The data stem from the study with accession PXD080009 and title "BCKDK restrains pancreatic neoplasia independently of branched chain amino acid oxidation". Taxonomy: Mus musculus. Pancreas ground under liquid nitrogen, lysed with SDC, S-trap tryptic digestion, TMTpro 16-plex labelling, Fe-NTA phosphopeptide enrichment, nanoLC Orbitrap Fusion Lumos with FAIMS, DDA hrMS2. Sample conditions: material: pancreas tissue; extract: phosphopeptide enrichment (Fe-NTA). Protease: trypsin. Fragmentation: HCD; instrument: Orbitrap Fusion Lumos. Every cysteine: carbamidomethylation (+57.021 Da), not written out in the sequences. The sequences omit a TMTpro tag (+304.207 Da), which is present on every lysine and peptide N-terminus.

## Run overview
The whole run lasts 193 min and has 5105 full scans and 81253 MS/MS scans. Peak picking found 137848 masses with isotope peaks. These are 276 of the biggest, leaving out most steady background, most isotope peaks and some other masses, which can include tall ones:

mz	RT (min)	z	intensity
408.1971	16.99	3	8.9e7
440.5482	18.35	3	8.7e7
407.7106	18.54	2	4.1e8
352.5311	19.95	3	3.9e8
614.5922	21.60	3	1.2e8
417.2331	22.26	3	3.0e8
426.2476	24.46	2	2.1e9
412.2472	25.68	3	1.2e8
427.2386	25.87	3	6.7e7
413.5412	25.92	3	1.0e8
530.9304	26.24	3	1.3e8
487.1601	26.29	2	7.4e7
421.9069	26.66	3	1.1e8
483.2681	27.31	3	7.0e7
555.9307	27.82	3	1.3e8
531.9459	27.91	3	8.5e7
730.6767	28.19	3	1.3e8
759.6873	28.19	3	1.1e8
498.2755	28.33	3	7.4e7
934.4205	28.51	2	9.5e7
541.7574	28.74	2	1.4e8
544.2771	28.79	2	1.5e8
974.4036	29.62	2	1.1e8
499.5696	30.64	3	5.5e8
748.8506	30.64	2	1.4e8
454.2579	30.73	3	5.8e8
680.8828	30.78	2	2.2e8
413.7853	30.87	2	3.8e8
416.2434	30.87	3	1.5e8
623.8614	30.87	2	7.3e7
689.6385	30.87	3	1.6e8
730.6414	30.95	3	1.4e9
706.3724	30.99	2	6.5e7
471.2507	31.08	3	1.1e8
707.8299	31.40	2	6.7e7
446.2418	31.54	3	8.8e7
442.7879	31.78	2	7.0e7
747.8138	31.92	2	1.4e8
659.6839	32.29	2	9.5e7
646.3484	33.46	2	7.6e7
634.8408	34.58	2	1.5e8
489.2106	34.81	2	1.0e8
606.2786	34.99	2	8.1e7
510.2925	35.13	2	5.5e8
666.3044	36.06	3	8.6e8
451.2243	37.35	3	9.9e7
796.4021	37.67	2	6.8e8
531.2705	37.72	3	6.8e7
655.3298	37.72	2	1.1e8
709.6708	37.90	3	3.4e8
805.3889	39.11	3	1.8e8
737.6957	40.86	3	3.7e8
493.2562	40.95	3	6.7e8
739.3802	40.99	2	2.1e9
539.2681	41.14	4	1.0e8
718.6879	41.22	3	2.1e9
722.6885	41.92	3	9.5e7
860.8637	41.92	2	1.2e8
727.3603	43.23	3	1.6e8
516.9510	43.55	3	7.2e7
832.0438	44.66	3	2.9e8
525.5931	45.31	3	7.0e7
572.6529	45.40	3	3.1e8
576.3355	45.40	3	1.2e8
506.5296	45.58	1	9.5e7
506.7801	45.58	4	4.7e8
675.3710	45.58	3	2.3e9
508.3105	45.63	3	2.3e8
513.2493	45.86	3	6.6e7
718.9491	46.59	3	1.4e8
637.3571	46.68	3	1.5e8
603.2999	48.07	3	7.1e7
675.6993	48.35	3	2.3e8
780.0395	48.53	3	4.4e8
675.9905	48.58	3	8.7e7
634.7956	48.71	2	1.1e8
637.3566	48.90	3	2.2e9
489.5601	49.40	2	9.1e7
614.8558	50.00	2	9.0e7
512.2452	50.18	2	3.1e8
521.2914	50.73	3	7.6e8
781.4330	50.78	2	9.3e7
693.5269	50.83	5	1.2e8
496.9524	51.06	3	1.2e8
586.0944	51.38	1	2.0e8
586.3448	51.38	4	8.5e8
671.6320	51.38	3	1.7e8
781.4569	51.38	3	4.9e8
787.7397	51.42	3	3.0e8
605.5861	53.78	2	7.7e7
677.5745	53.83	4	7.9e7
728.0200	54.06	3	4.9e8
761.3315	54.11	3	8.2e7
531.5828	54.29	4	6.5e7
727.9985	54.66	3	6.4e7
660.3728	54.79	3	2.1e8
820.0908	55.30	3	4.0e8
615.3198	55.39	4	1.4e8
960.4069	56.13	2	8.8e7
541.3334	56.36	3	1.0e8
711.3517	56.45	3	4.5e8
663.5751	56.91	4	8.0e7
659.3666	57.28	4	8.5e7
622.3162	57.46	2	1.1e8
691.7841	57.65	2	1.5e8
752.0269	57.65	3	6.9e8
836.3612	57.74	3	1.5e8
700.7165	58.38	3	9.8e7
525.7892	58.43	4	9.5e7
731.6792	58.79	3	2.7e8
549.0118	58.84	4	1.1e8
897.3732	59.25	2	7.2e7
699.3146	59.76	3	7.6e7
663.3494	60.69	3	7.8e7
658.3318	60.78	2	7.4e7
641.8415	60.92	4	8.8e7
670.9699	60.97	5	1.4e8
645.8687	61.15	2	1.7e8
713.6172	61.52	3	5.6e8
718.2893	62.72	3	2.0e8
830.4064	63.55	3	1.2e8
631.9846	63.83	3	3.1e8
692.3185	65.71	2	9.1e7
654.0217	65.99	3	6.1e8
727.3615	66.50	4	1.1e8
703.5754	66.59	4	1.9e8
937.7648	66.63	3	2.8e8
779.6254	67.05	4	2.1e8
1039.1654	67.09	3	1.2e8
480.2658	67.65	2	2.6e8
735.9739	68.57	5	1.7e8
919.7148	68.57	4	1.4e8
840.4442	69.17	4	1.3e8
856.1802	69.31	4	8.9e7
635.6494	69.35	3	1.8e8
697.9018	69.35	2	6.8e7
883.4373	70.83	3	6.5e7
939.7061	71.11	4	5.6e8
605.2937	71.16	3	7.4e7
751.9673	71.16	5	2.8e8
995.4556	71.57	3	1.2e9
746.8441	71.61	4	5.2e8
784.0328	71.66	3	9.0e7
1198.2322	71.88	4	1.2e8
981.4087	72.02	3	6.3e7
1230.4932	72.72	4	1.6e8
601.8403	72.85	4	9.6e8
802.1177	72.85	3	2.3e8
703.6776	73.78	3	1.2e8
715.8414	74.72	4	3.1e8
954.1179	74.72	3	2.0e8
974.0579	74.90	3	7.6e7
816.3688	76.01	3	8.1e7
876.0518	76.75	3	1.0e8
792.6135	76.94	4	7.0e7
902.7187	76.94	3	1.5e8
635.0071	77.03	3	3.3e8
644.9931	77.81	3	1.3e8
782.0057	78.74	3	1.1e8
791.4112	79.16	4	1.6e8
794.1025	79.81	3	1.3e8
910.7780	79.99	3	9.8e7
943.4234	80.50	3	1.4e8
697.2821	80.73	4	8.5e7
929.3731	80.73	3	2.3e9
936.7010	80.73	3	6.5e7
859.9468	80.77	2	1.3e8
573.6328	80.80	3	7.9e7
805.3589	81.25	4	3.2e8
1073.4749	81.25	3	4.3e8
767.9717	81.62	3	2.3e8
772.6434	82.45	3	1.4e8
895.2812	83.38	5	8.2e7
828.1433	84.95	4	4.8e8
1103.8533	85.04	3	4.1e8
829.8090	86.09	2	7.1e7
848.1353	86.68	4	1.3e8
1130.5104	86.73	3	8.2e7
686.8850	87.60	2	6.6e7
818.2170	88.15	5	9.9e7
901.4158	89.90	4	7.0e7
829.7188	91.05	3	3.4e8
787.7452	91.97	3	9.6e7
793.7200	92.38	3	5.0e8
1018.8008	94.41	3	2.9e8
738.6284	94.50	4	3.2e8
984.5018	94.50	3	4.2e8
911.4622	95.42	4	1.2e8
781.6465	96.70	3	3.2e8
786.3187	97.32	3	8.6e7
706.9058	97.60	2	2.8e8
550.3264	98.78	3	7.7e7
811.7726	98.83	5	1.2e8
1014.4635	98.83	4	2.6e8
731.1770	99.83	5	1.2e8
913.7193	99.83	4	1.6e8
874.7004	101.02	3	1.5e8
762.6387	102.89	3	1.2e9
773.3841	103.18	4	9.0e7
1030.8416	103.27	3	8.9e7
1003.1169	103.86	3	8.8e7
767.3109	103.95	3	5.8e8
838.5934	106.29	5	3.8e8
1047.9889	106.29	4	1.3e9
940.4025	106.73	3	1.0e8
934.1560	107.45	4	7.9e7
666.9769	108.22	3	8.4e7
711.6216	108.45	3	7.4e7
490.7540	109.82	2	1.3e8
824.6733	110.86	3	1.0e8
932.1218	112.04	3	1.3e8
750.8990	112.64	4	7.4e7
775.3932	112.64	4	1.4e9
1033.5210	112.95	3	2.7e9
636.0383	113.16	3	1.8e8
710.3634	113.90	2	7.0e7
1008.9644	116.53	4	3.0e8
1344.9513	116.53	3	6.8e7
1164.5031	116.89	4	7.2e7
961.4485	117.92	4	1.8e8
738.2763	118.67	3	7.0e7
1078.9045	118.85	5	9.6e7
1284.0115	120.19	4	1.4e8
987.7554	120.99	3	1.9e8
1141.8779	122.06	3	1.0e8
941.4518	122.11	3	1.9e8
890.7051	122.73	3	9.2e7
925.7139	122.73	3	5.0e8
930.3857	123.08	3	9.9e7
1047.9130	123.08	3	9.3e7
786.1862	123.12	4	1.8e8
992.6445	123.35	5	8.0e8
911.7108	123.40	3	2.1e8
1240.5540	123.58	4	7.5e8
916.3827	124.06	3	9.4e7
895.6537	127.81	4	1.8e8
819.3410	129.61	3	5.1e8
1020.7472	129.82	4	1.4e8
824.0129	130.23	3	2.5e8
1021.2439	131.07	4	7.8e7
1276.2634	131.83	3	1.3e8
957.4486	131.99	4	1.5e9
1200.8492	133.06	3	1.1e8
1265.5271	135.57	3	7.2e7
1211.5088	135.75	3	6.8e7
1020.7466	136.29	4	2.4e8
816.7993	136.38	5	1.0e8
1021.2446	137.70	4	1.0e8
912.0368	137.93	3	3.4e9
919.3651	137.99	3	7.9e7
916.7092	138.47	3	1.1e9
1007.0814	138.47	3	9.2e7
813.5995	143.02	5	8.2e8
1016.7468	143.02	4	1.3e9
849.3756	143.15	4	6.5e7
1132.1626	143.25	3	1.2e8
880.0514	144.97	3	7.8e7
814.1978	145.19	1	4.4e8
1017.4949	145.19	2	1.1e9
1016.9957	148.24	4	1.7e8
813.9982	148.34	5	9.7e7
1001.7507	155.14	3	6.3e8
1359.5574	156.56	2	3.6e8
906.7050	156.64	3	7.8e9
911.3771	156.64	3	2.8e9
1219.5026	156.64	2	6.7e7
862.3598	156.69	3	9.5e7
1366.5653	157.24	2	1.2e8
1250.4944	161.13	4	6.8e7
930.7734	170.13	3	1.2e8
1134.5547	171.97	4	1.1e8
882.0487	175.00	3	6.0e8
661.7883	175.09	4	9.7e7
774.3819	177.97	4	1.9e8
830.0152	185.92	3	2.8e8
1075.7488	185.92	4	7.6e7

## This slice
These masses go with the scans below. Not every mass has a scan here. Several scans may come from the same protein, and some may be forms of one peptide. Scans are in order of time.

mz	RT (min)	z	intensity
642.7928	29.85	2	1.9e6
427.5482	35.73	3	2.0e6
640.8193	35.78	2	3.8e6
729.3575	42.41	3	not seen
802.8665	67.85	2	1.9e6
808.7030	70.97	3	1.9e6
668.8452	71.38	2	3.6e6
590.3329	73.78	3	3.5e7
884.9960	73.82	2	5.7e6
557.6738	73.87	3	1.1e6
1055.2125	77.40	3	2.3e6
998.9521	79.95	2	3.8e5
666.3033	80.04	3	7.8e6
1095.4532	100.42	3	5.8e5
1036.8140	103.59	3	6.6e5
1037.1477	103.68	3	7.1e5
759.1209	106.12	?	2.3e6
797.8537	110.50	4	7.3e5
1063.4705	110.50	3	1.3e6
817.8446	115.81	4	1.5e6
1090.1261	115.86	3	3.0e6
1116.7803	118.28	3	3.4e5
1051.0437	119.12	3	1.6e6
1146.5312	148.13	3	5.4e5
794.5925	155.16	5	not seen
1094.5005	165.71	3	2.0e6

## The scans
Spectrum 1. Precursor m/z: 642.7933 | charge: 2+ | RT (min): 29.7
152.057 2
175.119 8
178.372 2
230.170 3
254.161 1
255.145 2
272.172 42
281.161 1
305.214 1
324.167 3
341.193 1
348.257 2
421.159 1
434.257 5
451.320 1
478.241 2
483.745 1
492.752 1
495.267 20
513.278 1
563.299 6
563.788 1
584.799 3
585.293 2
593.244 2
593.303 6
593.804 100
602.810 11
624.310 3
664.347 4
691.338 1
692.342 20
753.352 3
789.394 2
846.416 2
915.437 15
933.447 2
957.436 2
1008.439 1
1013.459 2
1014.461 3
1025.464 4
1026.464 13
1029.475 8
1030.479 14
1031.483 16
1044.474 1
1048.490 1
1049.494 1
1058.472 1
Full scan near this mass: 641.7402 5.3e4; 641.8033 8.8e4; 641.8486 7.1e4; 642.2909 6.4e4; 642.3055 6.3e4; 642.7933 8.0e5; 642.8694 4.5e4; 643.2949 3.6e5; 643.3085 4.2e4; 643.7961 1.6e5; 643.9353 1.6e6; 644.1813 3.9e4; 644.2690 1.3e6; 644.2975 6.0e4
Interpreted peaks: [(175.12, "y1"), (272.17, "y2"), (593.24, "y5"), (434.26, "b1"), (563.30, "b2"), (692.34, "b3"), (789.39, "b4"), (846.42, "b5"), (254.16, "y2-H2O"), (255.15, "y2-NH3"), (341.19, "y3-H3PO4"), (421.16, "y3-H2O"), (495.27, "y5-H3PO4"), (624.31, "y6-H3PO4"), (753.35, "y7-H3PO4"), (915.44, "b6-H3PO4"), (664.35, "a3"), (593.80, "prec-H3PO4(2+)"), (305.21, "tag ion")]
Sequence: EEEPGS[Phospho]PR (prob. 0.99)

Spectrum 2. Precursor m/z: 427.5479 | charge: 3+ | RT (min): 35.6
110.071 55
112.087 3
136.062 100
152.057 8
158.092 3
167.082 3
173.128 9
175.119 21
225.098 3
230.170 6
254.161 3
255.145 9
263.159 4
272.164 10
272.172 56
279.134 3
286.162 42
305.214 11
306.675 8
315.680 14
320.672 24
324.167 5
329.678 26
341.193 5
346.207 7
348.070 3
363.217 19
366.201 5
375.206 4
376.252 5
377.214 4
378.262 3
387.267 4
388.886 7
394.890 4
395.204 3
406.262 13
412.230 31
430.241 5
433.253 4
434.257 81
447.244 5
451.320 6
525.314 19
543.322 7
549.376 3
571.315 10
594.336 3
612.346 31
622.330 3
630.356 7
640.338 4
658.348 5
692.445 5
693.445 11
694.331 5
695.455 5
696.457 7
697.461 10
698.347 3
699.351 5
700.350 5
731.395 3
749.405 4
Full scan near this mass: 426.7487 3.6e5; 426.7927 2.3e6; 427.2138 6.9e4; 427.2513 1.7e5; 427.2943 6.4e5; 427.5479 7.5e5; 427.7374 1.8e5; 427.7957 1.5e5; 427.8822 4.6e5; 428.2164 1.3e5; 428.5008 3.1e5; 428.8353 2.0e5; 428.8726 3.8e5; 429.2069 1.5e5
Interpreted peaks: [(175.12, "y1"), (272.17, "y2"), (434.26, "b1"), (571.32, "b2"), (286.16, "b2(2+)"), (658.35, "b3"), (329.68, "b3(2+)"), (158.09, "y1-NH3"), (254.16, "y2-H2O"), (255.15, "y2-NH3"), (341.19, "y3-H3PO4"), (412.23, "y4-H3PO4"), (525.31, "y5-H3PO4"), (263.16, "y5-H3PO4(2+)"), (612.35, "y6-H3PO4"), (306.68, "y6-H3PO4(2+)"), (749.41, "y7-H3PO4"), (375.21, "y7-H3PO4(2+)"), (640.34, "b3-H2O"), (320.67, "b3-H2O(2+)"), (377.21, "b4-H2O(2+)"), (406.26, "a1"), (543.32, "a2"), (630.36, "a3"), (394.89, "prec-H3PO4(3+)"), (225.10, "internal HS"), (110.07, "immonium H"), (112.09, "immonium R-NH3"), (305.21, "tag ion")]
Sequence: EHSLAS[Phospho]PR (prob. 0.98)

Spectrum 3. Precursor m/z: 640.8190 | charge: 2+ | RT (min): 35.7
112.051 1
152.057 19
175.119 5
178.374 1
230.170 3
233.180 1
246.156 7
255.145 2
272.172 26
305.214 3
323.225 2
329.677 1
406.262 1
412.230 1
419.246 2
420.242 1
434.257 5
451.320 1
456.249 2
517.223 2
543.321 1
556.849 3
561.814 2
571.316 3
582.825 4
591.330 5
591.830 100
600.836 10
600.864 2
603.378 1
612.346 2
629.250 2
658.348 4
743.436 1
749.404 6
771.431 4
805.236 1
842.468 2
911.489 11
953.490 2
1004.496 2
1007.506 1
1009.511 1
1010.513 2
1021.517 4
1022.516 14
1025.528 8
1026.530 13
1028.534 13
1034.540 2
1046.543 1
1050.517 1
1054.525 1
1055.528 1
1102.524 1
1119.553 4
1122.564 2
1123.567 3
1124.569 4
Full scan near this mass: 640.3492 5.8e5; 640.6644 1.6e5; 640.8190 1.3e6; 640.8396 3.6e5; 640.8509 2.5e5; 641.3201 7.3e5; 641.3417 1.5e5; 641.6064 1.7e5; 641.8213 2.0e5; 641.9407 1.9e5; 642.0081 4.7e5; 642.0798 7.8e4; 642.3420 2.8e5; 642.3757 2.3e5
Same neutral mass as scan 2, in a different charge state and at about the same time. Shared peaks include scan 2's b1, b2, b3, y1 and y2.
Interpreted peaks: [(175.12, "y1"), (272.17, "y2"), (434.26, "b1"), (571.32, "b2"), (658.35, "b3"), (771.43, "b4"), (842.47, "b5"), (255.15, "y2-NH3"), (412.23, "y4-H3PO4"), (612.35, "y6-H3PO4"), (749.40, "y7-H3PO4"), (911.49, "b6-H3PO4"), (456.25, "b6-H3PO4(2+)"), (406.26, "a1"), (543.32, "a2"), (743.44, "a4"), (591.83, "prec-H3PO4(2+)"), (305.21, "tag ion")]
Sequence: EHSLAS[Phospho]PR (prob. 0.99)

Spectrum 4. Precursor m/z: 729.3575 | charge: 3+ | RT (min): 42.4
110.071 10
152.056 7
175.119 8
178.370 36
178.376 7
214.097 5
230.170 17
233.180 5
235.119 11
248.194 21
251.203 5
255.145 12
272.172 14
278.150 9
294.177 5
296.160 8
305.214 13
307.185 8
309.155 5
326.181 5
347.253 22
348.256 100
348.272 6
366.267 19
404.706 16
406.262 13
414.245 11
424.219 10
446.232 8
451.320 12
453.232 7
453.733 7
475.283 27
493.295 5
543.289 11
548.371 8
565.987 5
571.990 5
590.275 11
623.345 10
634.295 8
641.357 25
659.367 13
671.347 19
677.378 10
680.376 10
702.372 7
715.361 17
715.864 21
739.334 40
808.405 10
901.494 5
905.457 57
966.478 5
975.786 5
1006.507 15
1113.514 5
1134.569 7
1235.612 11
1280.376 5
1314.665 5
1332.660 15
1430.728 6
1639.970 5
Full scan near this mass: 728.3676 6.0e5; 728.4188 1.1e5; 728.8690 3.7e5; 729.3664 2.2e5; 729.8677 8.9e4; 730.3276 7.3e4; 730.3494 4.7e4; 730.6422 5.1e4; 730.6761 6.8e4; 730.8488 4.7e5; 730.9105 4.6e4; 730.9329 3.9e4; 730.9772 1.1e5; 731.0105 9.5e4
Interpreted peaks: [(175.12, "y1"), (272.17, "y2"), (414.25, "y4"), (543.29, "y5"), (671.35, "y6"), (808.41, "y7"), (404.71, "y7(2+)"), (905.46, "y8"), (453.23, "y8(2+)"), (1006.51, "y9"), (1134.57, "y10"), (1235.61, "y11"), (1332.66, "y12"), (715.36, "y13(2+)"), (406.26, "b1"), (493.30, "b2"), (255.15, "y2-NH3"), (326.18, "y3-NH3"), (1314.67, "y12-H2O"), (475.28, "b2-H2O"), (659.37, "b4-H3PO4"), (739.33, "b4-H2O"), (235.12, "internal PH"), (278.15, "internal PPT-H2O"), (296.16, "internal PPT"), (424.22, "internal PPTQ"), (634.30, "internal PHQEAA"), (110.07, "immonium H"), (305.21, "tag ion"), (453.73, "y8(2+)+i"), (715.86, "y13(2+)+i")]
Sequence: TSPS[Phospho]PPTQTPHQEAAPR (prob. 0.50) or TS[Phospho]PSPPTQTPHQEAAPR (prob. 0.45)
The doubt is over which residue is modified.

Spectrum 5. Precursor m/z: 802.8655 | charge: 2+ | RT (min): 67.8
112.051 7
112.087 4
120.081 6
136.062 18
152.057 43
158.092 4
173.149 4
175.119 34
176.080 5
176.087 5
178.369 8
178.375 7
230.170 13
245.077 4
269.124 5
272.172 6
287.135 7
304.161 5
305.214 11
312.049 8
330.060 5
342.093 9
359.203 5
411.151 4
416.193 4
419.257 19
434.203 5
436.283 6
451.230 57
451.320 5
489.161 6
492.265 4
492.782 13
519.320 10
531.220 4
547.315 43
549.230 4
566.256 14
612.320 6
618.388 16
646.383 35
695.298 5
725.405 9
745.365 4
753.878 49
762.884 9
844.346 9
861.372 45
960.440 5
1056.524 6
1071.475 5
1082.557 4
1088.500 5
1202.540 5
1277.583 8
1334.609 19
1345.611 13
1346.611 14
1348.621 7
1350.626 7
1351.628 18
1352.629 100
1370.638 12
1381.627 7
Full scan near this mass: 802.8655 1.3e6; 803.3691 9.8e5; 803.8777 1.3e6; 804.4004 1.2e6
Interpreted peaks: [(175.12, "y1"), (304.16, "y2"), (451.23, "y3"), (566.26, "y4"), (695.30, "y5"), (419.26, "b1"), (547.32, "b2"), (646.38, "b3"), (158.09, "y1-NH3"), (287.14, "y2-NH3"), (434.20, "y3-NH3"), (549.23, "y4-NH3"), (861.37, "y7-H3PO4"), (960.44, "y8-H3PO4"), (1088.50, "y9-H3PO4"), (1056.52, "b7-H3PO4"), (519.32, "a2"), (618.39, "a3"), (753.88, "prec-H3PO4(2+)"), (245.08, "internal ED"), (112.09, "immonium R-NH3"), (120.08, "immonium F"), (305.21, "tag ion")]
Sequence: NQVPS[Phospho]EDFER (prob. 0.99)

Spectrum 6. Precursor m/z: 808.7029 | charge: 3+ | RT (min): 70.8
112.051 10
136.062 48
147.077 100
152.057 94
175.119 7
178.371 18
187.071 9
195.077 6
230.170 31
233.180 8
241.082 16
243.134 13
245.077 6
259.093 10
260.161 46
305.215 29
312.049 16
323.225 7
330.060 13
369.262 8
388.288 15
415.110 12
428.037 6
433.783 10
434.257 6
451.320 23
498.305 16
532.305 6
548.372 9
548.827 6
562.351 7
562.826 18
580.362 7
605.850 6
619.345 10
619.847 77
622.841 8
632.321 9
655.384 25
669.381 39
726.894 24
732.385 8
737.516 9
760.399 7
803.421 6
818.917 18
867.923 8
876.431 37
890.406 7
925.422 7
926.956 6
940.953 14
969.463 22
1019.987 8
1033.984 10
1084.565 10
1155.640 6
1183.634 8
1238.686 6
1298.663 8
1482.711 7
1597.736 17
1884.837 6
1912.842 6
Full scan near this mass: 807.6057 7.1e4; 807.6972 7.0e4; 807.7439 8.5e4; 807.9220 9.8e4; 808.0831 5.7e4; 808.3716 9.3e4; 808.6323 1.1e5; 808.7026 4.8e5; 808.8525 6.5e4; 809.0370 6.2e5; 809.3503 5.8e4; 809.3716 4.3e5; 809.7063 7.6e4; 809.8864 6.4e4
Interpreted peaks: [(147.08, "y1"), (260.16, "y2"), (737.52, "b1"), (369.26, "b1(2+)"), (433.78, "b2(2+)"), (498.31, "b3(2+)"), (562.83, "b4(2+)"), (1238.69, "b5"), (619.85, "b5(2+)"), (669.38, "b6(2+)"), (726.89, "b7(2+)"), (925.42, "b10(2+)"), (243.13, "y2-NH3"), (818.92, "b9-H3PO4(2+)"), (876.43, "b10-H3PO4(2+)"), (940.95, "b11-H3PO4(2+)"), (969.46, "b12-H3PO4(2+)"), (1033.98, "b13-H3PO4(2+)"), (187.07, "internal EG"), (241.08, "internal EE-H2O"), (245.08, "internal DE"), (259.09, "internal EE"), (305.22, "tag ion")]
Sequence: KEEENVDS[Phospho]DDEGELQ (prob. 0.99)

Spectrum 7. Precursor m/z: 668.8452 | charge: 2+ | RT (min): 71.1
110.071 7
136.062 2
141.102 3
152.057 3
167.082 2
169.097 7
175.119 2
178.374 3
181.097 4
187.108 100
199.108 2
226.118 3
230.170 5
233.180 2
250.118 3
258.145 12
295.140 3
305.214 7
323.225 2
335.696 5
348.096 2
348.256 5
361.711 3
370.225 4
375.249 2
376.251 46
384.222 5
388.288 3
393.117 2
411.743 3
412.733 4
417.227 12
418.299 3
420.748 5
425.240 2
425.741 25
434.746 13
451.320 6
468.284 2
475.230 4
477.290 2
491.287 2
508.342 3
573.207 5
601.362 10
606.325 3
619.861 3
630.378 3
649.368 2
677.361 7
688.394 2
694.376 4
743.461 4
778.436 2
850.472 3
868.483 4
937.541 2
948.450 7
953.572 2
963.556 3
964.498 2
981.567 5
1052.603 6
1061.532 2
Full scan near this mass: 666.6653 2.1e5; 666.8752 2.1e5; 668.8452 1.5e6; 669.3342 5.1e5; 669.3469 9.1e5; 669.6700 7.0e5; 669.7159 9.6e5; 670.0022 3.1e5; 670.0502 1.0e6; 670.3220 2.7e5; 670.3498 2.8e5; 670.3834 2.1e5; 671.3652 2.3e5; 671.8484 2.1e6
Interpreted peaks: [(187.11, "y2"), (258.15, "y3"), (376.25, "b1"), (601.36, "b3"), (169.10, "y2-H2O"), (868.48, "b6-H3PO4"), (948.45, "b6-H2O"), (981.57, "b7-H3PO4"), (1061.53, "b7-H2O"), (1052.60, "b8-H3PO4"), (348.26, "a1"), (619.86, "prec-H3PO4(2+)"), (181.10, "internal PT-H2O"), (199.11, "internal PT"), (226.12, "internal PQ"), (393.12, "internal PQS[Phospho]"), (305.21, "tag ion")]
Sequence: APQS[Phospho]PTLAPA (prob. 0.98)

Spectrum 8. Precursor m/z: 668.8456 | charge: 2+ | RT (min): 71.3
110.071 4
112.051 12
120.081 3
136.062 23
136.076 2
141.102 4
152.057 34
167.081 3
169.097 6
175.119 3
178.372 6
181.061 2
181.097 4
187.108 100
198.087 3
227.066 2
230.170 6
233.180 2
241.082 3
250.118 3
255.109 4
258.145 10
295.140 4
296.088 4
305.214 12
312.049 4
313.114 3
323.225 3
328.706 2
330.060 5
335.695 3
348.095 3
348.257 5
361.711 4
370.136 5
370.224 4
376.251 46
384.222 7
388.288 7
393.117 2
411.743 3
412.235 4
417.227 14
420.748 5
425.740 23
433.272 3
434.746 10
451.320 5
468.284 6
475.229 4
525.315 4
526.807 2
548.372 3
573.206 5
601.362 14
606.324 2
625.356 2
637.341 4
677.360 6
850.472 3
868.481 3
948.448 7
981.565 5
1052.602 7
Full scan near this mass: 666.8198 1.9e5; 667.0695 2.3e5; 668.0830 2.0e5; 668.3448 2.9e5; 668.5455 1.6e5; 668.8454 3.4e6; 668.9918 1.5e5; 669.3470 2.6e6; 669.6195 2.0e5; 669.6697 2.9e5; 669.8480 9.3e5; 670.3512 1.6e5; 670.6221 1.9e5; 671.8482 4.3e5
The same precursor as scan 7 and at about the same time. The peaks in common include scan 7's b1, b3, y2 and y3.
Interpreted peaks: [(187.11, "y2"), (258.15, "y3"), (376.25, "b1"), (601.36, "b3"), (169.10, "y2-H2O"), (868.48, "b6-H3PO4"), (948.45, "b6-H2O"), (981.57, "b7-H3PO4"), (1052.60, "b8-H3PO4"), (348.26, "a1"), (393.12, "internal PQS[Phospho]"), (305.21, "tag ion")]
Sequence: APQS[Phospho]PTLAPA (prob. 0.99)

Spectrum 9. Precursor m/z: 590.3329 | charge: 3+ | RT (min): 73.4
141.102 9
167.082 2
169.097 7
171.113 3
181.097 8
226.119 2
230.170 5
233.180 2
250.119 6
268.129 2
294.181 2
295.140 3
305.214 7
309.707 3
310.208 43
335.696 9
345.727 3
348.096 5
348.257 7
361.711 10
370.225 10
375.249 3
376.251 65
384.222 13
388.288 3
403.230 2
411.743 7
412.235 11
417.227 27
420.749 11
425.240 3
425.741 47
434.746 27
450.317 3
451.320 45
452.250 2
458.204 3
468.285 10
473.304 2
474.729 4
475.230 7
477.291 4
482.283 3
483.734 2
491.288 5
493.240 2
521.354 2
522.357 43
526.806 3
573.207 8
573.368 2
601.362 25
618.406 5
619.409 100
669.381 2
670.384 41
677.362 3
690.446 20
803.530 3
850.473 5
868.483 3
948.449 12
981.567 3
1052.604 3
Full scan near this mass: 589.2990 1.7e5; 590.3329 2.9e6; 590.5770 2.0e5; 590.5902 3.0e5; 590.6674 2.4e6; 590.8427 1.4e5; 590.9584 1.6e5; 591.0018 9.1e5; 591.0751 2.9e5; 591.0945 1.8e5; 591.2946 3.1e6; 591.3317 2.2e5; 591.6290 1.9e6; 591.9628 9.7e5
Compared with scan 8, the neutral mass is about 432.30 Da heavier. Recurring here: that scan's b1 and b3. Shifted by that mass: scan 8's y2 to 619.41 (y3 here), y3 to 690.45 (y4 here).
Interpreted peaks: [(451.32, "y1"), (522.36, "y2"), (619.41, "y3"), (310.21, "y3(2+)"), (690.45, "y4"), (345.73, "y4(2+)"), (803.53, "y5"), (376.25, "b1"), (473.30, "b2"), (601.36, "b3"), (670.38, "b4-H3PO4"), (868.48, "b6-H3PO4"), (948.45, "b6-H2O"), (981.57, "b7-H3PO4"), (1052.60, "b8-H3PO4"), (348.26, "a1"), (573.37, "a3"), (141.10, "internal AP-CO"), (169.10, "internal AP"), (226.12, "internal PQ"), (305.21, "tag ion")]
Sequence: APQS[Phospho]PTLAPAK (prob. 0.99)

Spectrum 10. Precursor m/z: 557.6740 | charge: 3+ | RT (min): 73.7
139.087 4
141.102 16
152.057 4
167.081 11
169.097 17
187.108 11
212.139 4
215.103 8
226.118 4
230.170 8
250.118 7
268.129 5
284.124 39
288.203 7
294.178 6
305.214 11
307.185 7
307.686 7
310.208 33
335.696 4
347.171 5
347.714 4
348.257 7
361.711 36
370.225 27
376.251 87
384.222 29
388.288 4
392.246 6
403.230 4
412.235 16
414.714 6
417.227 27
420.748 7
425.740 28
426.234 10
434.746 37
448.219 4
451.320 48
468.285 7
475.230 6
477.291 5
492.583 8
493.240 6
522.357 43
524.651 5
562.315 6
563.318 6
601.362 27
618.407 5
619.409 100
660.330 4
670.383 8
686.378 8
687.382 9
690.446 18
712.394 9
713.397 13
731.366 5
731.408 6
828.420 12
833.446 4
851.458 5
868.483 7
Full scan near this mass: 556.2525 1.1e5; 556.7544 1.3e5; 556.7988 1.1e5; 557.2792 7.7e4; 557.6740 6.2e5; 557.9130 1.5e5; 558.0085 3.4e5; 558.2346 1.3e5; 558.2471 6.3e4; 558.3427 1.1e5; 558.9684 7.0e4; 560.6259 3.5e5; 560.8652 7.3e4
Relative to scan 9, this peptide measures about 97.98 Da lighter. Shared peaks include that scan's b1, b3, y1, y2, y3, y3(2+) and y4.
Interpreted peaks: [(451.32, "y1"), (522.36, "y2"), (619.41, "y3"), (310.21, "y3(2+)"), (690.45, "y4"), (376.25, "b1"), (601.36, "b3"), (670.38, "b4"), (868.48, "b6"), (851.46, "b6-NH3"), (348.26, "a1"), (139.09, "internal S[Dehydrated]P-CO"), (141.10, "internal AP-CO"), (167.08, "internal S[Dehydrated]P"), (169.10, "internal AP"), (226.12, "internal PQ"), (250.12, "internal S[Dehydrated]PT-H2O"), (268.13, "internal S[Dehydrated]PT"), (493.24, "internal PQS[Dehydrated]PT"), (305.21, "tag ion")]
Sequence: APQS[Dehydrated]PTLAPAK (prob. 0.90)

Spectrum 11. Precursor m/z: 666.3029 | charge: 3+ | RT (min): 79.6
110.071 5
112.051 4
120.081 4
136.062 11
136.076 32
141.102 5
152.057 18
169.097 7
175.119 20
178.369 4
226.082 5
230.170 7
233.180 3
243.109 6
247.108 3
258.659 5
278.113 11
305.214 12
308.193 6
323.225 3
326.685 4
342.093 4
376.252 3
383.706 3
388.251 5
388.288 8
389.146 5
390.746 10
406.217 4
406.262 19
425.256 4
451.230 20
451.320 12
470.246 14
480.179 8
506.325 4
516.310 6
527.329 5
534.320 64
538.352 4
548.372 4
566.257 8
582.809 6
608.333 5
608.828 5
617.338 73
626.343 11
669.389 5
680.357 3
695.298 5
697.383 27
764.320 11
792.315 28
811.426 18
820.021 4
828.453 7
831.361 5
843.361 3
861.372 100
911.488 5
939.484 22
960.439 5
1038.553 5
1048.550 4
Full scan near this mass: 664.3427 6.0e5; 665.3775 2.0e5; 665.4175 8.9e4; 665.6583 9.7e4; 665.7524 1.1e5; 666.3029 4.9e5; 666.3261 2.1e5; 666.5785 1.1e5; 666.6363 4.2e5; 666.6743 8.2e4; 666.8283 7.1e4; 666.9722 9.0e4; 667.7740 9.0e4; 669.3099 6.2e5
Relative to scan 5, the neutral mass is about 392.17 Da heavier. Shared peaks include scan 5's y1, y3, y4 and y5. Moved by the same mass: that scan's b1 to 811.43 (b4 here), b2 to 939.48 (b5 here), b3 to 1038.55 (b6 here).
Interpreted peaks: [(175.12, "y1"), (451.23, "y3"), (566.26, "y4"), (695.30, "y5"), (480.18, "y7(2+)"), (406.26, "b1"), (534.32, "b2"), (697.38, "b3"), (811.43, "b4"), (939.48, "b5"), (1038.55, "b6"), (764.32, "y6-H3PO4"), (861.37, "y7-H3PO4"), (960.44, "y8-H3PO4"), (516.31, "b2-H2O"), (680.36, "b3-NH3"), (506.33, "a2"), (669.39, "a3"), (911.49, "a5"), (243.11, "internal NQ"), (278.11, "internal YN"), (120.08, "immonium F"), (136.08, "immonium Y"), (305.21, "tag ion")]
Sequence: TQYNQVPS[Phospho]EDFER (prob. 0.99)

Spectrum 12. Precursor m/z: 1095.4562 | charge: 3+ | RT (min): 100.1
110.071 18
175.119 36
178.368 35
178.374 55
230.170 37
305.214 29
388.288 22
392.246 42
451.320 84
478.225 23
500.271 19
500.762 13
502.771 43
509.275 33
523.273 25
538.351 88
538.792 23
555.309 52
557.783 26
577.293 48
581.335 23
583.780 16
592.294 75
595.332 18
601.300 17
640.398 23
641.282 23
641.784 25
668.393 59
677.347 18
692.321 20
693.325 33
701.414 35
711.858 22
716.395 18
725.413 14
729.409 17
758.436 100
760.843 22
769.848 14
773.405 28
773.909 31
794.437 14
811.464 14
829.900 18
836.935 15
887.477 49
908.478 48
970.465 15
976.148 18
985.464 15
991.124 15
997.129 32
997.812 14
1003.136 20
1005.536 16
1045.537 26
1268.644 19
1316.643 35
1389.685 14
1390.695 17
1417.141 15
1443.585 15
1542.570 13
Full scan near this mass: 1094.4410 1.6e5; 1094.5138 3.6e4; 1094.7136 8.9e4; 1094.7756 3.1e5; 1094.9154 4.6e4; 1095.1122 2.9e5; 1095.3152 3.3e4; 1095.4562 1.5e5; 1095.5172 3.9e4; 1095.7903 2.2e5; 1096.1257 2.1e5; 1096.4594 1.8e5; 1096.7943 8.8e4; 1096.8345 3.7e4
Interpreted peaks: [(451.32, "y1"), (538.35, "y2"), (701.41, "y3"), (758.44, "y4"), (887.48, "y5"), (1316.64, "y9"), (392.25, "b1"), (555.31, "b2"), (668.39, "b3"), (725.41, "b4"), (500.76, "y6-H2O(2+)"), (557.78, "y7-H2O(2+)"), (601.30, "y8-H2O(2+)"), (794.44, "b5-H3PO4"), (908.48, "b6-H3PO4"), (1045.54, "b7-H3PO4"), (523.27, "b7-H3PO4(2+)"), (640.40, "a3"), (110.07, "immonium H"), (305.21, "tag ion")]
Sequence: SYIGS[Phospho]NHS[Phospho]SLGSM[Oxidation]S[Phospho]PSNMEGYSK (prob. 0.30) or SYIGS[Phospho]NHSS[Phospho]LGSM[Oxidation]S[Phospho]PSNMEGYSK (prob. 0.25) or SYIGS[Phospho]NHSSLGS[Phospho]M[Oxidation]S[Phospho]PSNMEGYSK (prob. 0.25) or SYIGS[Phospho]NHS[Phospho]S[Phospho]LGSM[Oxidation]SPSNMEGYSK (prob. 0.05)
The doubt is over which residue is modified.

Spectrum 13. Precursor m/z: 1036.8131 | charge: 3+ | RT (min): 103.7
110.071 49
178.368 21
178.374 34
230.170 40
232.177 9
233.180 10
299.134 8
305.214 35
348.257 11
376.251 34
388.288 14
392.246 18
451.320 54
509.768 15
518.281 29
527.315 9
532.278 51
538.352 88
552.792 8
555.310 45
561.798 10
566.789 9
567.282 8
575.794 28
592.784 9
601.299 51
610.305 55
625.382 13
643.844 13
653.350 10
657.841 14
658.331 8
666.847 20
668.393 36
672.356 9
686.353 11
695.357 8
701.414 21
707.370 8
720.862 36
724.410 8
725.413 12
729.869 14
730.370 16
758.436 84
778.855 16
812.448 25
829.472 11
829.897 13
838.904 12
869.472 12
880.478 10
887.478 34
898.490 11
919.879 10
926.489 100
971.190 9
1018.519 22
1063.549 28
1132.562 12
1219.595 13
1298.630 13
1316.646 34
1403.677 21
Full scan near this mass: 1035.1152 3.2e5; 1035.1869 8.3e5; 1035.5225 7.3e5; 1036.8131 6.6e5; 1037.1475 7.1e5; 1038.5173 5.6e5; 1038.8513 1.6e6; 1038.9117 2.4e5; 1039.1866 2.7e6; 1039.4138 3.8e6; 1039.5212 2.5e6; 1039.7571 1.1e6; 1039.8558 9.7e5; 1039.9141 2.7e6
Interpreted peaks: [(451.32, "y1"), (538.35, "y2"), (701.41, "y3"), (758.44, "y4"), (887.48, "y5"), (1018.52, "y6"), (509.77, "y6(2+)"), (1132.56, "y7"), (566.79, "y7(2+)"), (1219.60, "y8"), (610.31, "y8(2+)"), (1316.65, "y9"), (1403.68, "y10"), (392.25, "b1"), (555.31, "b2"), (668.39, "b3"), (725.41, "b4"), (812.45, "b5"), (926.49, "b6"), (1063.55, "b7"), (532.28, "b7(2+)"), (575.79, "b8(2+)"), (869.47, "y5-H2O"), (601.30, "y8-H2O(2+)"), (1298.63, "y9-H2O"), (567.28, "b8-NH3(2+)"), (666.85, "b10-H3PO4(2+)"), (695.36, "b11-H3PO4(2+)"), (778.86, "b12-H2O(2+)"), (527.32, "a2"), (898.49, "a6"), (299.13, "internal PSN"), (110.07, "immonium H"), (305.21, "tag ion")]
Sequence: SYIGSNHSS[Phospho]LGSMSPSNMEGYSK (prob. 0.90) or SYIGSNHS[Phospho]SLGSMSPSNMEGYSK (prob. 0.05)
The doubt is over which residue is modified.

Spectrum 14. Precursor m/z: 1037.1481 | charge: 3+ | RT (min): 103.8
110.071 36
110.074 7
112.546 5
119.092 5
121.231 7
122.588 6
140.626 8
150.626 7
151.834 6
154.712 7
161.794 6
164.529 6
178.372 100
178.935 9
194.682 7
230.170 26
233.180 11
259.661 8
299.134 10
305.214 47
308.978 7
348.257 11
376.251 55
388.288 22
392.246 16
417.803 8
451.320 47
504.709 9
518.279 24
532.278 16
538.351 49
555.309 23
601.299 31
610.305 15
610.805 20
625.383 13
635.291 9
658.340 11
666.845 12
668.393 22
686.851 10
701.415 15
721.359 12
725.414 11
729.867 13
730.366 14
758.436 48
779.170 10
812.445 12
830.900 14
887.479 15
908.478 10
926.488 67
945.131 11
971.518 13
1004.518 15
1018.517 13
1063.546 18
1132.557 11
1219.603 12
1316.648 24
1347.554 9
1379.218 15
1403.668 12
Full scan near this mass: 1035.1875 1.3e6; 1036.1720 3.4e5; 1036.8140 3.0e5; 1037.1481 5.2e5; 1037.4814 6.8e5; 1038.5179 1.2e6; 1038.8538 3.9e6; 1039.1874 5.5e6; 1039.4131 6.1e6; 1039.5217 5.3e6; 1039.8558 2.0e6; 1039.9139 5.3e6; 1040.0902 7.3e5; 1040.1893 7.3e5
Interpreted peaks: [(451.32, "y1"), (538.35, "y2"), (701.42, "y3"), (758.44, "y4"), (887.48, "y5"), (1018.52, "y6"), (1132.56, "y7"), (1219.60, "y8"), (610.31, "y8(2+)"), (1316.65, "y9"), (1403.67, "y10"), (392.25, "b1"), (555.31, "b2"), (668.39, "b3"), (725.41, "b4"), (812.45, "b5"), (926.49, "b6"), (1063.55, "b7"), (532.28, "b7(2+)"), (601.30, "y8-H2O(2+)"), (908.48, "b6-H2O"), (666.85, "b10-H3PO4(2+)"), (299.13, "internal PSN"), (110.07, "immonium H"), (305.21, "tag ion"), (610.81, "y8(2+)+i")]
Sequence: SYIGSNHS[Phospho]SLGSMSPSNMEGYSK at M+1 (prob. 0.50) or SYIGSNHSS[Phospho]LGSMSPSNMEGYSK at M+1 (prob. 0.40)
The doubt is over which residue is modified.

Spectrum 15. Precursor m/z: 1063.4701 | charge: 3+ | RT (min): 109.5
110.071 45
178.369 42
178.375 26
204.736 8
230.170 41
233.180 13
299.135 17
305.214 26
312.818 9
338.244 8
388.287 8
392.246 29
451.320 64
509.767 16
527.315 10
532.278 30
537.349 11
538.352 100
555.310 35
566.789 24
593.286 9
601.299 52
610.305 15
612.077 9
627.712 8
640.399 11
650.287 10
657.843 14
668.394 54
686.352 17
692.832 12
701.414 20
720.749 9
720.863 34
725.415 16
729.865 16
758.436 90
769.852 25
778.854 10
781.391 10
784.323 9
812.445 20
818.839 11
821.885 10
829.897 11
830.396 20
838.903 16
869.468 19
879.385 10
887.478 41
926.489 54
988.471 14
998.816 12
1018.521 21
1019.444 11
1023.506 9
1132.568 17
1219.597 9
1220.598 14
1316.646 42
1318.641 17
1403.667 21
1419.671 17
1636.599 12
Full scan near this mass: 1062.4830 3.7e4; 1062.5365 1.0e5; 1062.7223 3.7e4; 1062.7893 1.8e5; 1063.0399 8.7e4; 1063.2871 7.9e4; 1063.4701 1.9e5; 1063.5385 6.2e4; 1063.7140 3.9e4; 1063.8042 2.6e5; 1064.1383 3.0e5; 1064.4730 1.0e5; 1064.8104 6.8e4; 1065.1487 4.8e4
Relative to scan 13, this peptide measures about 79.97 Da heavier. Shared peaks include scan 13's y6, y6(2+), y7, y7(2+), y8, y8(2+), y9 and y10.
Interpreted peaks: [(451.32, "y1"), (538.35, "y2"), (701.41, "y3"), (758.44, "y4"), (887.48, "y5"), (1018.52, "y6"), (509.77, "y6(2+)"), (1132.57, "y7"), (566.79, "y7(2+)"), (1219.60, "y8"), (610.31, "y8(2+)"), (1316.65, "y9"), (1403.67, "y10"), (392.25, "b1"), (555.31, "b2"), (668.39, "b3"), (725.42, "b4"), (812.45, "b5"), (926.49, "b6"), (532.28, "b7(2+)"), (784.32, "b11(2+)"), (869.47, "y5-H2O"), (601.30, "y8-H2O(2+)"), (650.29, "b9-H3PO4(2+)"), (778.85, "b12-H3PO4(2+)"), (818.84, "b12-H2O(2+)"), (527.32, "a2"), (640.40, "a3"), (299.14, "internal PSN"), (110.07, "immonium H"), (305.21, "tag ion")]
Sequence: SYIGSNHS[Phospho]S[Phospho]LGSMSPSNMEGYSK (prob. 0.95)

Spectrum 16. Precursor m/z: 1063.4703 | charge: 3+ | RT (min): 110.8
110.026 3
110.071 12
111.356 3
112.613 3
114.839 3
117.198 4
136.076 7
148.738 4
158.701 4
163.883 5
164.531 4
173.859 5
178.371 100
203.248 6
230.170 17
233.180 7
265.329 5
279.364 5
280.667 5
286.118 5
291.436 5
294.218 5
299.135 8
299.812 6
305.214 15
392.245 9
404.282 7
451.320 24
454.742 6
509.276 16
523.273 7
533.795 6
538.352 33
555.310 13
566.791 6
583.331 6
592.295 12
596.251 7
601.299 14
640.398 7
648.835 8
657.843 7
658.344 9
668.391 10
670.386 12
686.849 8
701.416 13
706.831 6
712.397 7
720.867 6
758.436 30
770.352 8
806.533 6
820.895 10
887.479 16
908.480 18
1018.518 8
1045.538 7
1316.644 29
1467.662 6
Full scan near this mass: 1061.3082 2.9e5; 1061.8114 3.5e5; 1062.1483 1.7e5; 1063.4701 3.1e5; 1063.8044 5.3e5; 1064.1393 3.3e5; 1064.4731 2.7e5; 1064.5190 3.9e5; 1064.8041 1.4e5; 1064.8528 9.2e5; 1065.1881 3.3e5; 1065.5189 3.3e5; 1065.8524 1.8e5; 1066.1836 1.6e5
Interpreted peaks: [(451.32, "y1"), (538.35, "y2"), (701.42, "y3"), (758.44, "y4"), (887.48, "y5"), (1018.52, "y6"), (1316.64, "y9"), (392.25, "b1"), (555.31, "b2"), (668.39, "b3"), (601.30, "y8-H2O(2+)"), (908.48, "b6-H3PO4"), (1045.54, "b7-H3PO4"), (523.27, "b7-H3PO4(2+)"), (706.83, "b10-H3PO4(2+)"), (640.40, "a3"), (299.14, "internal PSN"), (110.07, "immonium H"), (136.08, "immonium Y"), (305.21, "tag ion")]
Sequence: SYIGS[Phospho]NHS[Phospho]SLGSMSPSNMEGYSK (prob. 0.45) or SYIGS[Phospho]NHSS[Phospho]LGSMSPSNMEGYSK (prob. 0.35) or SYIGS[Phospho]NHSSLGSMS[Phospho]PSNMEGYSK (prob. 0.15)
The doubt is over which residue is modified.

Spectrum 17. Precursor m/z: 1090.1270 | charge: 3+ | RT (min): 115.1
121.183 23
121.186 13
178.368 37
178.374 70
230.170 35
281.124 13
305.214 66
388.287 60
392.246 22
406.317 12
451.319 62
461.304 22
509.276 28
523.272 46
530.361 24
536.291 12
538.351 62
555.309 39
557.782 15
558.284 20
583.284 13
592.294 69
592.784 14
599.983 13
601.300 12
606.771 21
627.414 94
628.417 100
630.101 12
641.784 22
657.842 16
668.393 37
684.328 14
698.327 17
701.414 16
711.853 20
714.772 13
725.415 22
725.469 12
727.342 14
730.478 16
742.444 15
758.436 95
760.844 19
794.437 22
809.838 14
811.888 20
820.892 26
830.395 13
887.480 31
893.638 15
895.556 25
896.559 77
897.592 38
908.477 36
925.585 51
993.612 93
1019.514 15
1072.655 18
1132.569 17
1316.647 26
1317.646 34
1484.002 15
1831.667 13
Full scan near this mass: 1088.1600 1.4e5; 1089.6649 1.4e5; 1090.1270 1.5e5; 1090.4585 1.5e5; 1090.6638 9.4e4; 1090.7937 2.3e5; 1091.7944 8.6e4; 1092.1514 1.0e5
Compared with scan 15, the neutral mass is about 79.97 Da heavier. Recurring here: that scan's b4, y1, y2, y3, y4, y5, y7 and y9.
Interpreted peaks: [(451.32, "y1"), (538.35, "y2"), (701.41, "y3"), (758.44, "y4"), (887.48, "y5"), (1132.57, "y7"), (1316.65, "y9"), (392.25, "b1"), (555.31, "b2"), (668.39, "b3"), (725.42, "b4"), (557.78, "y7-H2O(2+)"), (601.30, "y8-H2O(2+)"), (794.44, "b5-H3PO4"), (908.48, "b6-H3PO4"), (523.27, "b7-H3PO4(2+)"), (606.77, "b8-H3PO4(2+)"), (305.21, "tag ion"), (558.28, "y7-H2O(2+)+i"), (1317.65, "y9+i")]
Sequence: SYIGS[Phospho]NHS[Phospho]SLGSMS[Phospho]PSNMEGYSK (prob. 0.60) or SYIGS[Phospho]NHS[Phospho]SLGS[Phospho]MSPSNMEGYSK (prob. 0.15) or SYIGS[Phospho]NHS[Phospho]S[Phospho]LGSMSPSNMEGYSK (prob. 0.10)
The doubt is over which residue is modified.

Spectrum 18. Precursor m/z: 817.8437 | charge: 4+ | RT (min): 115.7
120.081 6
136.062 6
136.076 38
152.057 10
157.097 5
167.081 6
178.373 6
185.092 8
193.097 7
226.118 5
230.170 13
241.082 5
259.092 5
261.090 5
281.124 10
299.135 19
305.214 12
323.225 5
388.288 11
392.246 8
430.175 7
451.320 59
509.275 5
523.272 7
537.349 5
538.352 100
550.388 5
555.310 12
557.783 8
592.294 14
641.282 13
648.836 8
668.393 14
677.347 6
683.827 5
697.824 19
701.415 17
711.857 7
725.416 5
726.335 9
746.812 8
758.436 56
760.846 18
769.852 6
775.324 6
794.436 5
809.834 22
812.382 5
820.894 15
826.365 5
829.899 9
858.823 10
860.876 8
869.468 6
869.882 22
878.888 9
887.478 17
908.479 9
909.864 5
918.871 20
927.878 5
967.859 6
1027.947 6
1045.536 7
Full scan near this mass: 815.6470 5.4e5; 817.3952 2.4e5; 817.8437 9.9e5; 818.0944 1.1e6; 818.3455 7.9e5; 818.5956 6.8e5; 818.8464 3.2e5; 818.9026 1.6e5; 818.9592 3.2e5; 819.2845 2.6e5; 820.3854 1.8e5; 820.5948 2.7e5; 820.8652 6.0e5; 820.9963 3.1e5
Relative to scan 15, this peptide measures about 79.96 Da heavier. Shared peaks include scan 15's b2, b3, b4, y1, y2, y3, y4 and y5.
Interpreted peaks: [(451.32, "y1"), (538.35, "y2"), (701.42, "y3"), (758.44, "y4"), (887.48, "y5"), (392.25, "b1"), (555.31, "b2"), (668.39, "b3"), (725.42, "b4"), (869.47, "y5-H2O"), (557.78, "y7-H2O(2+)"), (794.44, "b5-H3PO4"), (908.48, "b6-H3PO4"), (1045.54, "b7-H3PO4"), (523.27, "b7-H3PO4(2+)"), (746.81, "b10-H3PO4(2+)"), (775.32, "b11-H3PO4(2+)"), (858.82, "b12-H2O(2+)"), (927.88, "b14-H3PO4(2+)"), (967.86, "b14-H2O(2+)"), (157.10, "internal SP-CO"), (167.08, "internal SP-H2O"), (185.09, "internal SP"), (261.09, "internal ME"), (281.12, "internal PSN-H2O"), (299.14, "internal PSN"), (430.18, "internal PSNM"), (136.08, "immonium Y"), (305.21, "tag ion")]
Sequence: SYIGS[Phospho]NHS[Phospho]S[Phospho]LGSMSPSNMEGYSK (prob. 0.85)

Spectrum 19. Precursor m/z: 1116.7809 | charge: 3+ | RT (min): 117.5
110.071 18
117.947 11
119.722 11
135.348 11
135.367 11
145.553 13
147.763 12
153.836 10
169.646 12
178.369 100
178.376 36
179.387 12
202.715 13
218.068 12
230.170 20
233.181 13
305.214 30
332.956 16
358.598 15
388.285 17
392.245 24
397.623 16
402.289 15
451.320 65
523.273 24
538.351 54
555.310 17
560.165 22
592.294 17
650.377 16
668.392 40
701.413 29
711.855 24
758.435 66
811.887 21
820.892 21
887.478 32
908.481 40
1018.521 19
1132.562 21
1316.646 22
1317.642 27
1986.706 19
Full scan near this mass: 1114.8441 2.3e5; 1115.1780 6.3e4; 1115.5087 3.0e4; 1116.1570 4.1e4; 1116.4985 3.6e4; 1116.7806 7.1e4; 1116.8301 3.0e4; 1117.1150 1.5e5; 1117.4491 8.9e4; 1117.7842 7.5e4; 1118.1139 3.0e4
Interpreted peaks: [(451.32, "y1"), (538.35, "y2"), (701.41, "y3"), (758.44, "y4"), (887.48, "y5"), (1018.52, "y6"), (1132.56, "y7"), (1316.65, "y9"), (392.25, "b1"), (555.31, "b2"), (668.39, "b3"), (650.38, "b3-H2O"), (908.48, "b6-H3PO4"), (523.27, "b7-H3PO4(2+)"), (110.07, "immonium H"), (305.21, "tag ion"), (1317.64, "y9+i")]
Sequence: SYIGS[Phospho]NHS[Phospho]SLGS[Phospho]MS[Phospho]PSNMEGYSK (prob. 0.35) or SYIGS[Phospho]NHS[Phospho]S[Phospho]LGSMS[Phospho]PSNMEGYSK (prob. 0.30) or SYIGS[Phospho]NHSS[Phospho]LGS[Phospho]MS[Phospho]PSNMEGYSK (prob. 0.25) or SYIGS[Phospho]NHS[Phospho]S[Phospho]LGS[Phospho]MSPSNMEGYSK (prob. 0.05)
The doubt is over which residue is modified.

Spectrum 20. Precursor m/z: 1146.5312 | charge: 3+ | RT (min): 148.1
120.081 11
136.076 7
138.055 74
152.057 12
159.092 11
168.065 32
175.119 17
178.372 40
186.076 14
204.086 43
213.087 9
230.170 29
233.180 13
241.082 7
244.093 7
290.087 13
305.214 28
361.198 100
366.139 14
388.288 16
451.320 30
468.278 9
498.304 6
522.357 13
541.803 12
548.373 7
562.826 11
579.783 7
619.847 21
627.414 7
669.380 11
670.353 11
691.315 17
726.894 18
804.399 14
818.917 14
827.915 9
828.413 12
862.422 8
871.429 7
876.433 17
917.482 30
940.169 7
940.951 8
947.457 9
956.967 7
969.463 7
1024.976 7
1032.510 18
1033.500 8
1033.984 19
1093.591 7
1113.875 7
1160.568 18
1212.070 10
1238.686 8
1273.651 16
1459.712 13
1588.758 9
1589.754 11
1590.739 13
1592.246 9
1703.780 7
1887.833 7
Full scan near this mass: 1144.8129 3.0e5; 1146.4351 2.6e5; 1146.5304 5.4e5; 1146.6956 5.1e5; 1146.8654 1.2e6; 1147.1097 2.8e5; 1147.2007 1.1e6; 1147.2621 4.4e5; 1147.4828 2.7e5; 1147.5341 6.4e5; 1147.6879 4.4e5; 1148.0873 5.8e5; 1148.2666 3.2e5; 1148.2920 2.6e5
Against scan 6, the neutral mass is about 1013.48 Da heavier. Shared peaks include that scan's b3(2+), b4(2+), b5, b5(2+), b6(2+) and b7(2+). Moved by the same mass: that scan's y1 to 1160.57 (y9 here), y2 to 1273.65 (y10 here).
Interpreted peaks: [(175.12, "y1"), (361.20, "y2"), (691.32, "y5"), (804.40, "y6"), (917.48, "y7"), (1032.51, "y8"), (1160.57, "y9"), (1273.65, "y10"), (1459.71, "y12"), (1588.76, "y13"), (1703.78, "y14"), (498.30, "b3(2+)"), (562.83, "b4(2+)"), (1238.69, "b5"), (619.85, "b5(2+)"), (669.38, "b6(2+)"), (726.89, "b7(2+)"), (1887.83, "y16-H3PO4"), (818.92, "b9-H3PO4(2+)"), (876.43, "b10-H3PO4(2+)"), (940.95, "b11-H3PO4(2+)"), (969.46, "b12-H3PO4(2+)"), (1033.98, "b13-H3PO4(2+)"), (1212.07, "b16-H3PO4(2+)"), (1113.88, "prec-H3PO4(3+)"), (244.09, "internal EN"), (159.09, "immonium W"), (305.21, "tag ion"), (1589.75, "y13+i")]
Sequence: KEEENVDS[Phospho]DDEGELQDLLSQDWR (prob. 0.99)

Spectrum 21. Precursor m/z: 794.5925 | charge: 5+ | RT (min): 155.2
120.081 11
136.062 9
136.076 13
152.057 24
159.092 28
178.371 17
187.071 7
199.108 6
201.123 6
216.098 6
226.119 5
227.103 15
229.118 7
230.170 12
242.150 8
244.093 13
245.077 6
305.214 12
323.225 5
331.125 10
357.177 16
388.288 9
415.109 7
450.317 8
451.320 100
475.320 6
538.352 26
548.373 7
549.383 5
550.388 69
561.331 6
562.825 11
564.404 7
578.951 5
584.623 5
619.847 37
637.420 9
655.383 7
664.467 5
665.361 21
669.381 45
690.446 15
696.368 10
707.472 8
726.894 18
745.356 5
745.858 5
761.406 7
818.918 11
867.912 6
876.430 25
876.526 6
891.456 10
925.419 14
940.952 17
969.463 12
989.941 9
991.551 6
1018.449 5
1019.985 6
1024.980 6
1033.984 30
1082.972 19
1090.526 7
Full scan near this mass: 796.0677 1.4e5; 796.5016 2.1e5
Against scan 20, this peptide measures about 531.35 Da heavier. The peaks in common include that scan's b4(2+), b5(2+), b6(2+) and b7(2+).
Interpreted peaks: [(451.32, "y1"), (550.39, "y2"), (562.83, "b4(2+)"), (619.85, "b5(2+)"), (669.38, "b6(2+)"), (726.89, "b7(2+)"), (867.91, "b9(2+)"), (925.42, "b10(2+)"), (989.94, "b11(2+)"), (1018.45, "b12(2+)"), (1082.97, "b13(2+)"), (761.41, "b8-H3PO4(2+)"), (818.92, "b9-H3PO4(2+)"), (876.43, "b10-H3PO4(2+)"), (940.95, "b11-H3PO4(2+)"), (969.46, "b12-H3PO4(2+)"), (1033.98, "b13-H3PO4(2+)"), (1090.53, "b14-H3PO4(2+)"), (187.07, "internal EG"), (201.12, "internal LS"), (216.10, "internal SQ"), (229.12, "internal DL"), (242.15, "internal LQ"), (244.09, "internal EN"), (245.08, "internal DE"), (331.13, "internal SQD"), (357.18, "internal LQD"), (159.09, "immonium W"), (305.21, "tag ion")]
Sequence: KEEENVDS[Phospho]DDEGELQDLLSQDWRVK (prob. 0.90)

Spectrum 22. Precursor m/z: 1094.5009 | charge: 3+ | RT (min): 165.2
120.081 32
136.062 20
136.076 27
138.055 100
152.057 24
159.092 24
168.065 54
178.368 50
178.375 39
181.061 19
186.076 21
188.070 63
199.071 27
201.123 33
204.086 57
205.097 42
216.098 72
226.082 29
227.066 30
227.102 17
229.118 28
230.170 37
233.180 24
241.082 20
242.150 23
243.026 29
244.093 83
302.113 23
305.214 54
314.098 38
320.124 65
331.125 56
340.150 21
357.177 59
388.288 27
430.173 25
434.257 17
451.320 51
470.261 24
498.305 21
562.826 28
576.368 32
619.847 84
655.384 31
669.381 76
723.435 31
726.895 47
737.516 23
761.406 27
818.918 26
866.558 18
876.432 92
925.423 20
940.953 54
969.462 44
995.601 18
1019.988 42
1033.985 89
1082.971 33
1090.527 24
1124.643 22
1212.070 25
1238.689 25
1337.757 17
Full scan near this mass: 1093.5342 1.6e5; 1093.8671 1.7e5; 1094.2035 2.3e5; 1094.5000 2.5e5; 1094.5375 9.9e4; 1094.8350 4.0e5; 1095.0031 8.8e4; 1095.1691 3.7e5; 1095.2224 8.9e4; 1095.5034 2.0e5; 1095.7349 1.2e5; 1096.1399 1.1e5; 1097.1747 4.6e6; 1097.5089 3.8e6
Against scan 20, the neutral mass is about 156.09 Da lighter. The peaks in common include scan 20's b3(2+), b4(2+), b5, b5(2+), b6(2+) and b7(2+).
Interpreted peaks: [(205.10, "y1"), (320.12, "y2"), (737.52, "b1"), (866.56, "b2"), (995.60, "b3"), (498.31, "b3(2+)"), (1124.64, "b4"), (562.83, "b4(2+)"), (1238.69, "b5"), (619.85, "b5(2+)"), (1337.76, "b6"), (669.38, "b6(2+)"), (726.90, "b7(2+)"), (925.42, "b10(2+)"), (1082.97, "b13(2+)"), (302.11, "y2-H2O"), (430.17, "y3-H2O"), (761.41, "b8-H3PO4(2+)"), (818.92, "b9-H3PO4(2+)"), (876.43, "b10-H3PO4(2+)"), (940.95, "b11-H3PO4(2+)"), (969.46, "b12-H3PO4(2+)"), (1033.99, "b13-H3PO4(2+)"), (1090.53, "b14-H3PO4(2+)"), (1212.07, "b16-H3PO4(2+)"), (201.12, "internal LS"), (216.10, "internal SQ"), (226.08, "internal EN-H2O"), (229.12, "internal DL"), (242.15, "internal LQ"), (244.09, "internal EN"), (331.13, "internal SQD"), (357.18, "internal LQD"), (470.26, "internal LQDL"), (159.09, "immonium W"), (305.21, "tag ion")]
Sequence: KEEENVDS[Phospho]DDEGELQDLLSQDW (prob. 0.99)

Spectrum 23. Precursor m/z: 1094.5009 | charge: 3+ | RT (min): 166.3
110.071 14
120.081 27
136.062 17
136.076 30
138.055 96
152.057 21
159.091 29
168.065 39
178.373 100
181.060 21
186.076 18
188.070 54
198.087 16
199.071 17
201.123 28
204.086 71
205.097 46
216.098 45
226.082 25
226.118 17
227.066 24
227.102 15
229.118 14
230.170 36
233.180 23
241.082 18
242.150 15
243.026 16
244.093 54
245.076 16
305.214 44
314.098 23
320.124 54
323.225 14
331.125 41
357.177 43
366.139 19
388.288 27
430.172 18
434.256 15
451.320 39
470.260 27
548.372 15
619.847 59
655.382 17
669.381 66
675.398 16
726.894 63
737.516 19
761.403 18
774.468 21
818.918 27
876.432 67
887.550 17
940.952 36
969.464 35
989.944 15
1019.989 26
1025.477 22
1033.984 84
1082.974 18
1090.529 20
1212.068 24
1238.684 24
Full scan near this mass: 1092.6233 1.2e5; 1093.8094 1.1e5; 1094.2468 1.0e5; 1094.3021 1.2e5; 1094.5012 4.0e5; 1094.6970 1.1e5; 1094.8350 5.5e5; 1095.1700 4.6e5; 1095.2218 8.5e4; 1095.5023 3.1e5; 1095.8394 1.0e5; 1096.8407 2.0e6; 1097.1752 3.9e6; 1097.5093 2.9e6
Same precursor as scan 22. Recurring here: scan 22's b1, b5, b5(2+), b6(2+), b7(2+), b13(2+), y1 and y2.
Interpreted peaks: [(205.10, "y1"), (320.12, "y2"), (737.52, "b1"), (1238.68, "b5"), (619.85, "b5(2+)"), (669.38, "b6(2+)"), (726.89, "b7(2+)"), (989.94, "b11(2+)"), (1082.97, "b13(2+)"), (430.17, "y3-H2O"), (761.40, "b8-H3PO4(2+)"), (818.92, "b9-H3PO4(2+)"), (876.43, "b10-H3PO4(2+)"), (940.95, "b11-H3PO4(2+)"), (969.46, "b12-H3PO4(2+)"), (1033.98, "b13-H3PO4(2+)"), (1090.53, "b14-H3PO4(2+)"), (1212.07, "b16-H3PO4(2+)"), (331.13, "internal SQD"), (357.18, "internal LQD"), (470.26, "internal LQDL"), (159.09, "immonium W"), (305.21, "tag ion")]
Sequence: KEEENVDS[Phospho]DDEGELQDLLSQDW (prob. 0.99)

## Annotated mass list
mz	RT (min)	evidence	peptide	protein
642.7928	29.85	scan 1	EEEPGS[Phospho]PR	Tusc1
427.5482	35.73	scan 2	EHSLAS[Phospho]PR	Znf830
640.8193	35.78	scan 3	EHSLAS[Phospho]PR	Znf830
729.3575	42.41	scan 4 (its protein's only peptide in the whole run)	TSPS[Phospho]PPTQTPHQEAAPR (site uncertain)	Slc4a2 (rests on one peptide)
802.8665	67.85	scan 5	NQVPS[Phospho]EDFER	Cxadr
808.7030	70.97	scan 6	KEEENVDS[Phospho]DDEGELQ	Znf830
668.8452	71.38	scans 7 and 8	APQS[Phospho]PTLAPA	Cxadr
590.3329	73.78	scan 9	APQS[Phospho]PTLAPAK	Cxadr
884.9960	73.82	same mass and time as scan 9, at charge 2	APQS[Phospho]PTLAPAK	Cxadr
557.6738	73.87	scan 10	APQS[Dehydrated]PTLAPAK	Cxadr
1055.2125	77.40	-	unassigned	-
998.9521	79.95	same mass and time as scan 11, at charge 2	TQYNQVPS[Phospho]EDFER	Cxadr
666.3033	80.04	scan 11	TQYNQVPS[Phospho]EDFER	Cxadr
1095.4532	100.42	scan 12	SYIGS[Phospho]NHS[Phospho]SLGSM[Oxidation]S[Phospho]PSNMEGYSK (site uncertain)	Cxadr
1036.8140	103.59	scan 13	SYIGSNHSS[Phospho]LGSMSPSNMEGYSK (site uncertain)	Cxadr
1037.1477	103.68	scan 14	SYIGSNHS[Phospho]SLGSMSPSNMEGYSK at M+1 (site uncertain)	Cxadr
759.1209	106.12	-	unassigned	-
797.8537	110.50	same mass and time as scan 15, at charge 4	SYIGSNHS[Phospho]S[Phospho]LGSMSPSNMEGYSK	Cxadr
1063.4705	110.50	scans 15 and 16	SYIGSNHS[Phospho]S[Phospho]LGSMSPSNMEGYSK	Cxadr
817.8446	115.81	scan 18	SYIGS[Phospho]NHS[Phospho]S[Phospho]LGSMSPSNMEGYSK	Cxadr
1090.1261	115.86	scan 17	SYIGS[Phospho]NHS[Phospho]SLGSMS[Phospho]PSNMEGYSK (site uncertain)	Cxadr
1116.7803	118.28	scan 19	SYIGS[Phospho]NHS[Phospho]SLGS[Phospho]MS[Phospho]PSNMEGYSK (site uncertain)	Cxadr
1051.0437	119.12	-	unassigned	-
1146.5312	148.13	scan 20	KEEENVDS[Phospho]DDEGELQDLLSQDWR	Znf830
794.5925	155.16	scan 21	KEEENVDS[Phospho]DDEGELQDLLSQDWRVK	Znf830
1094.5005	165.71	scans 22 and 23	KEEENVDS[Phospho]DDEGELQDLLSQDW	Znf830

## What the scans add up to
- Scans 2, 3, 6, 20, 21, 22 and 23: 5 peptides of Zinc finger protein 830 (Znf830, Q8R1N0). These scans cover residues 182-189 and 335-359 of its 363 residues.
- Scans 5, 7, 8, 9, 10, 11, 12, 13, 14, 15, 16, 17, 18 and 19: 5 peptides of Coxsackievirus and adenovirus receptor homolog (Cxadr, P97792). These scans cover residues 293-339 of its 365 residues.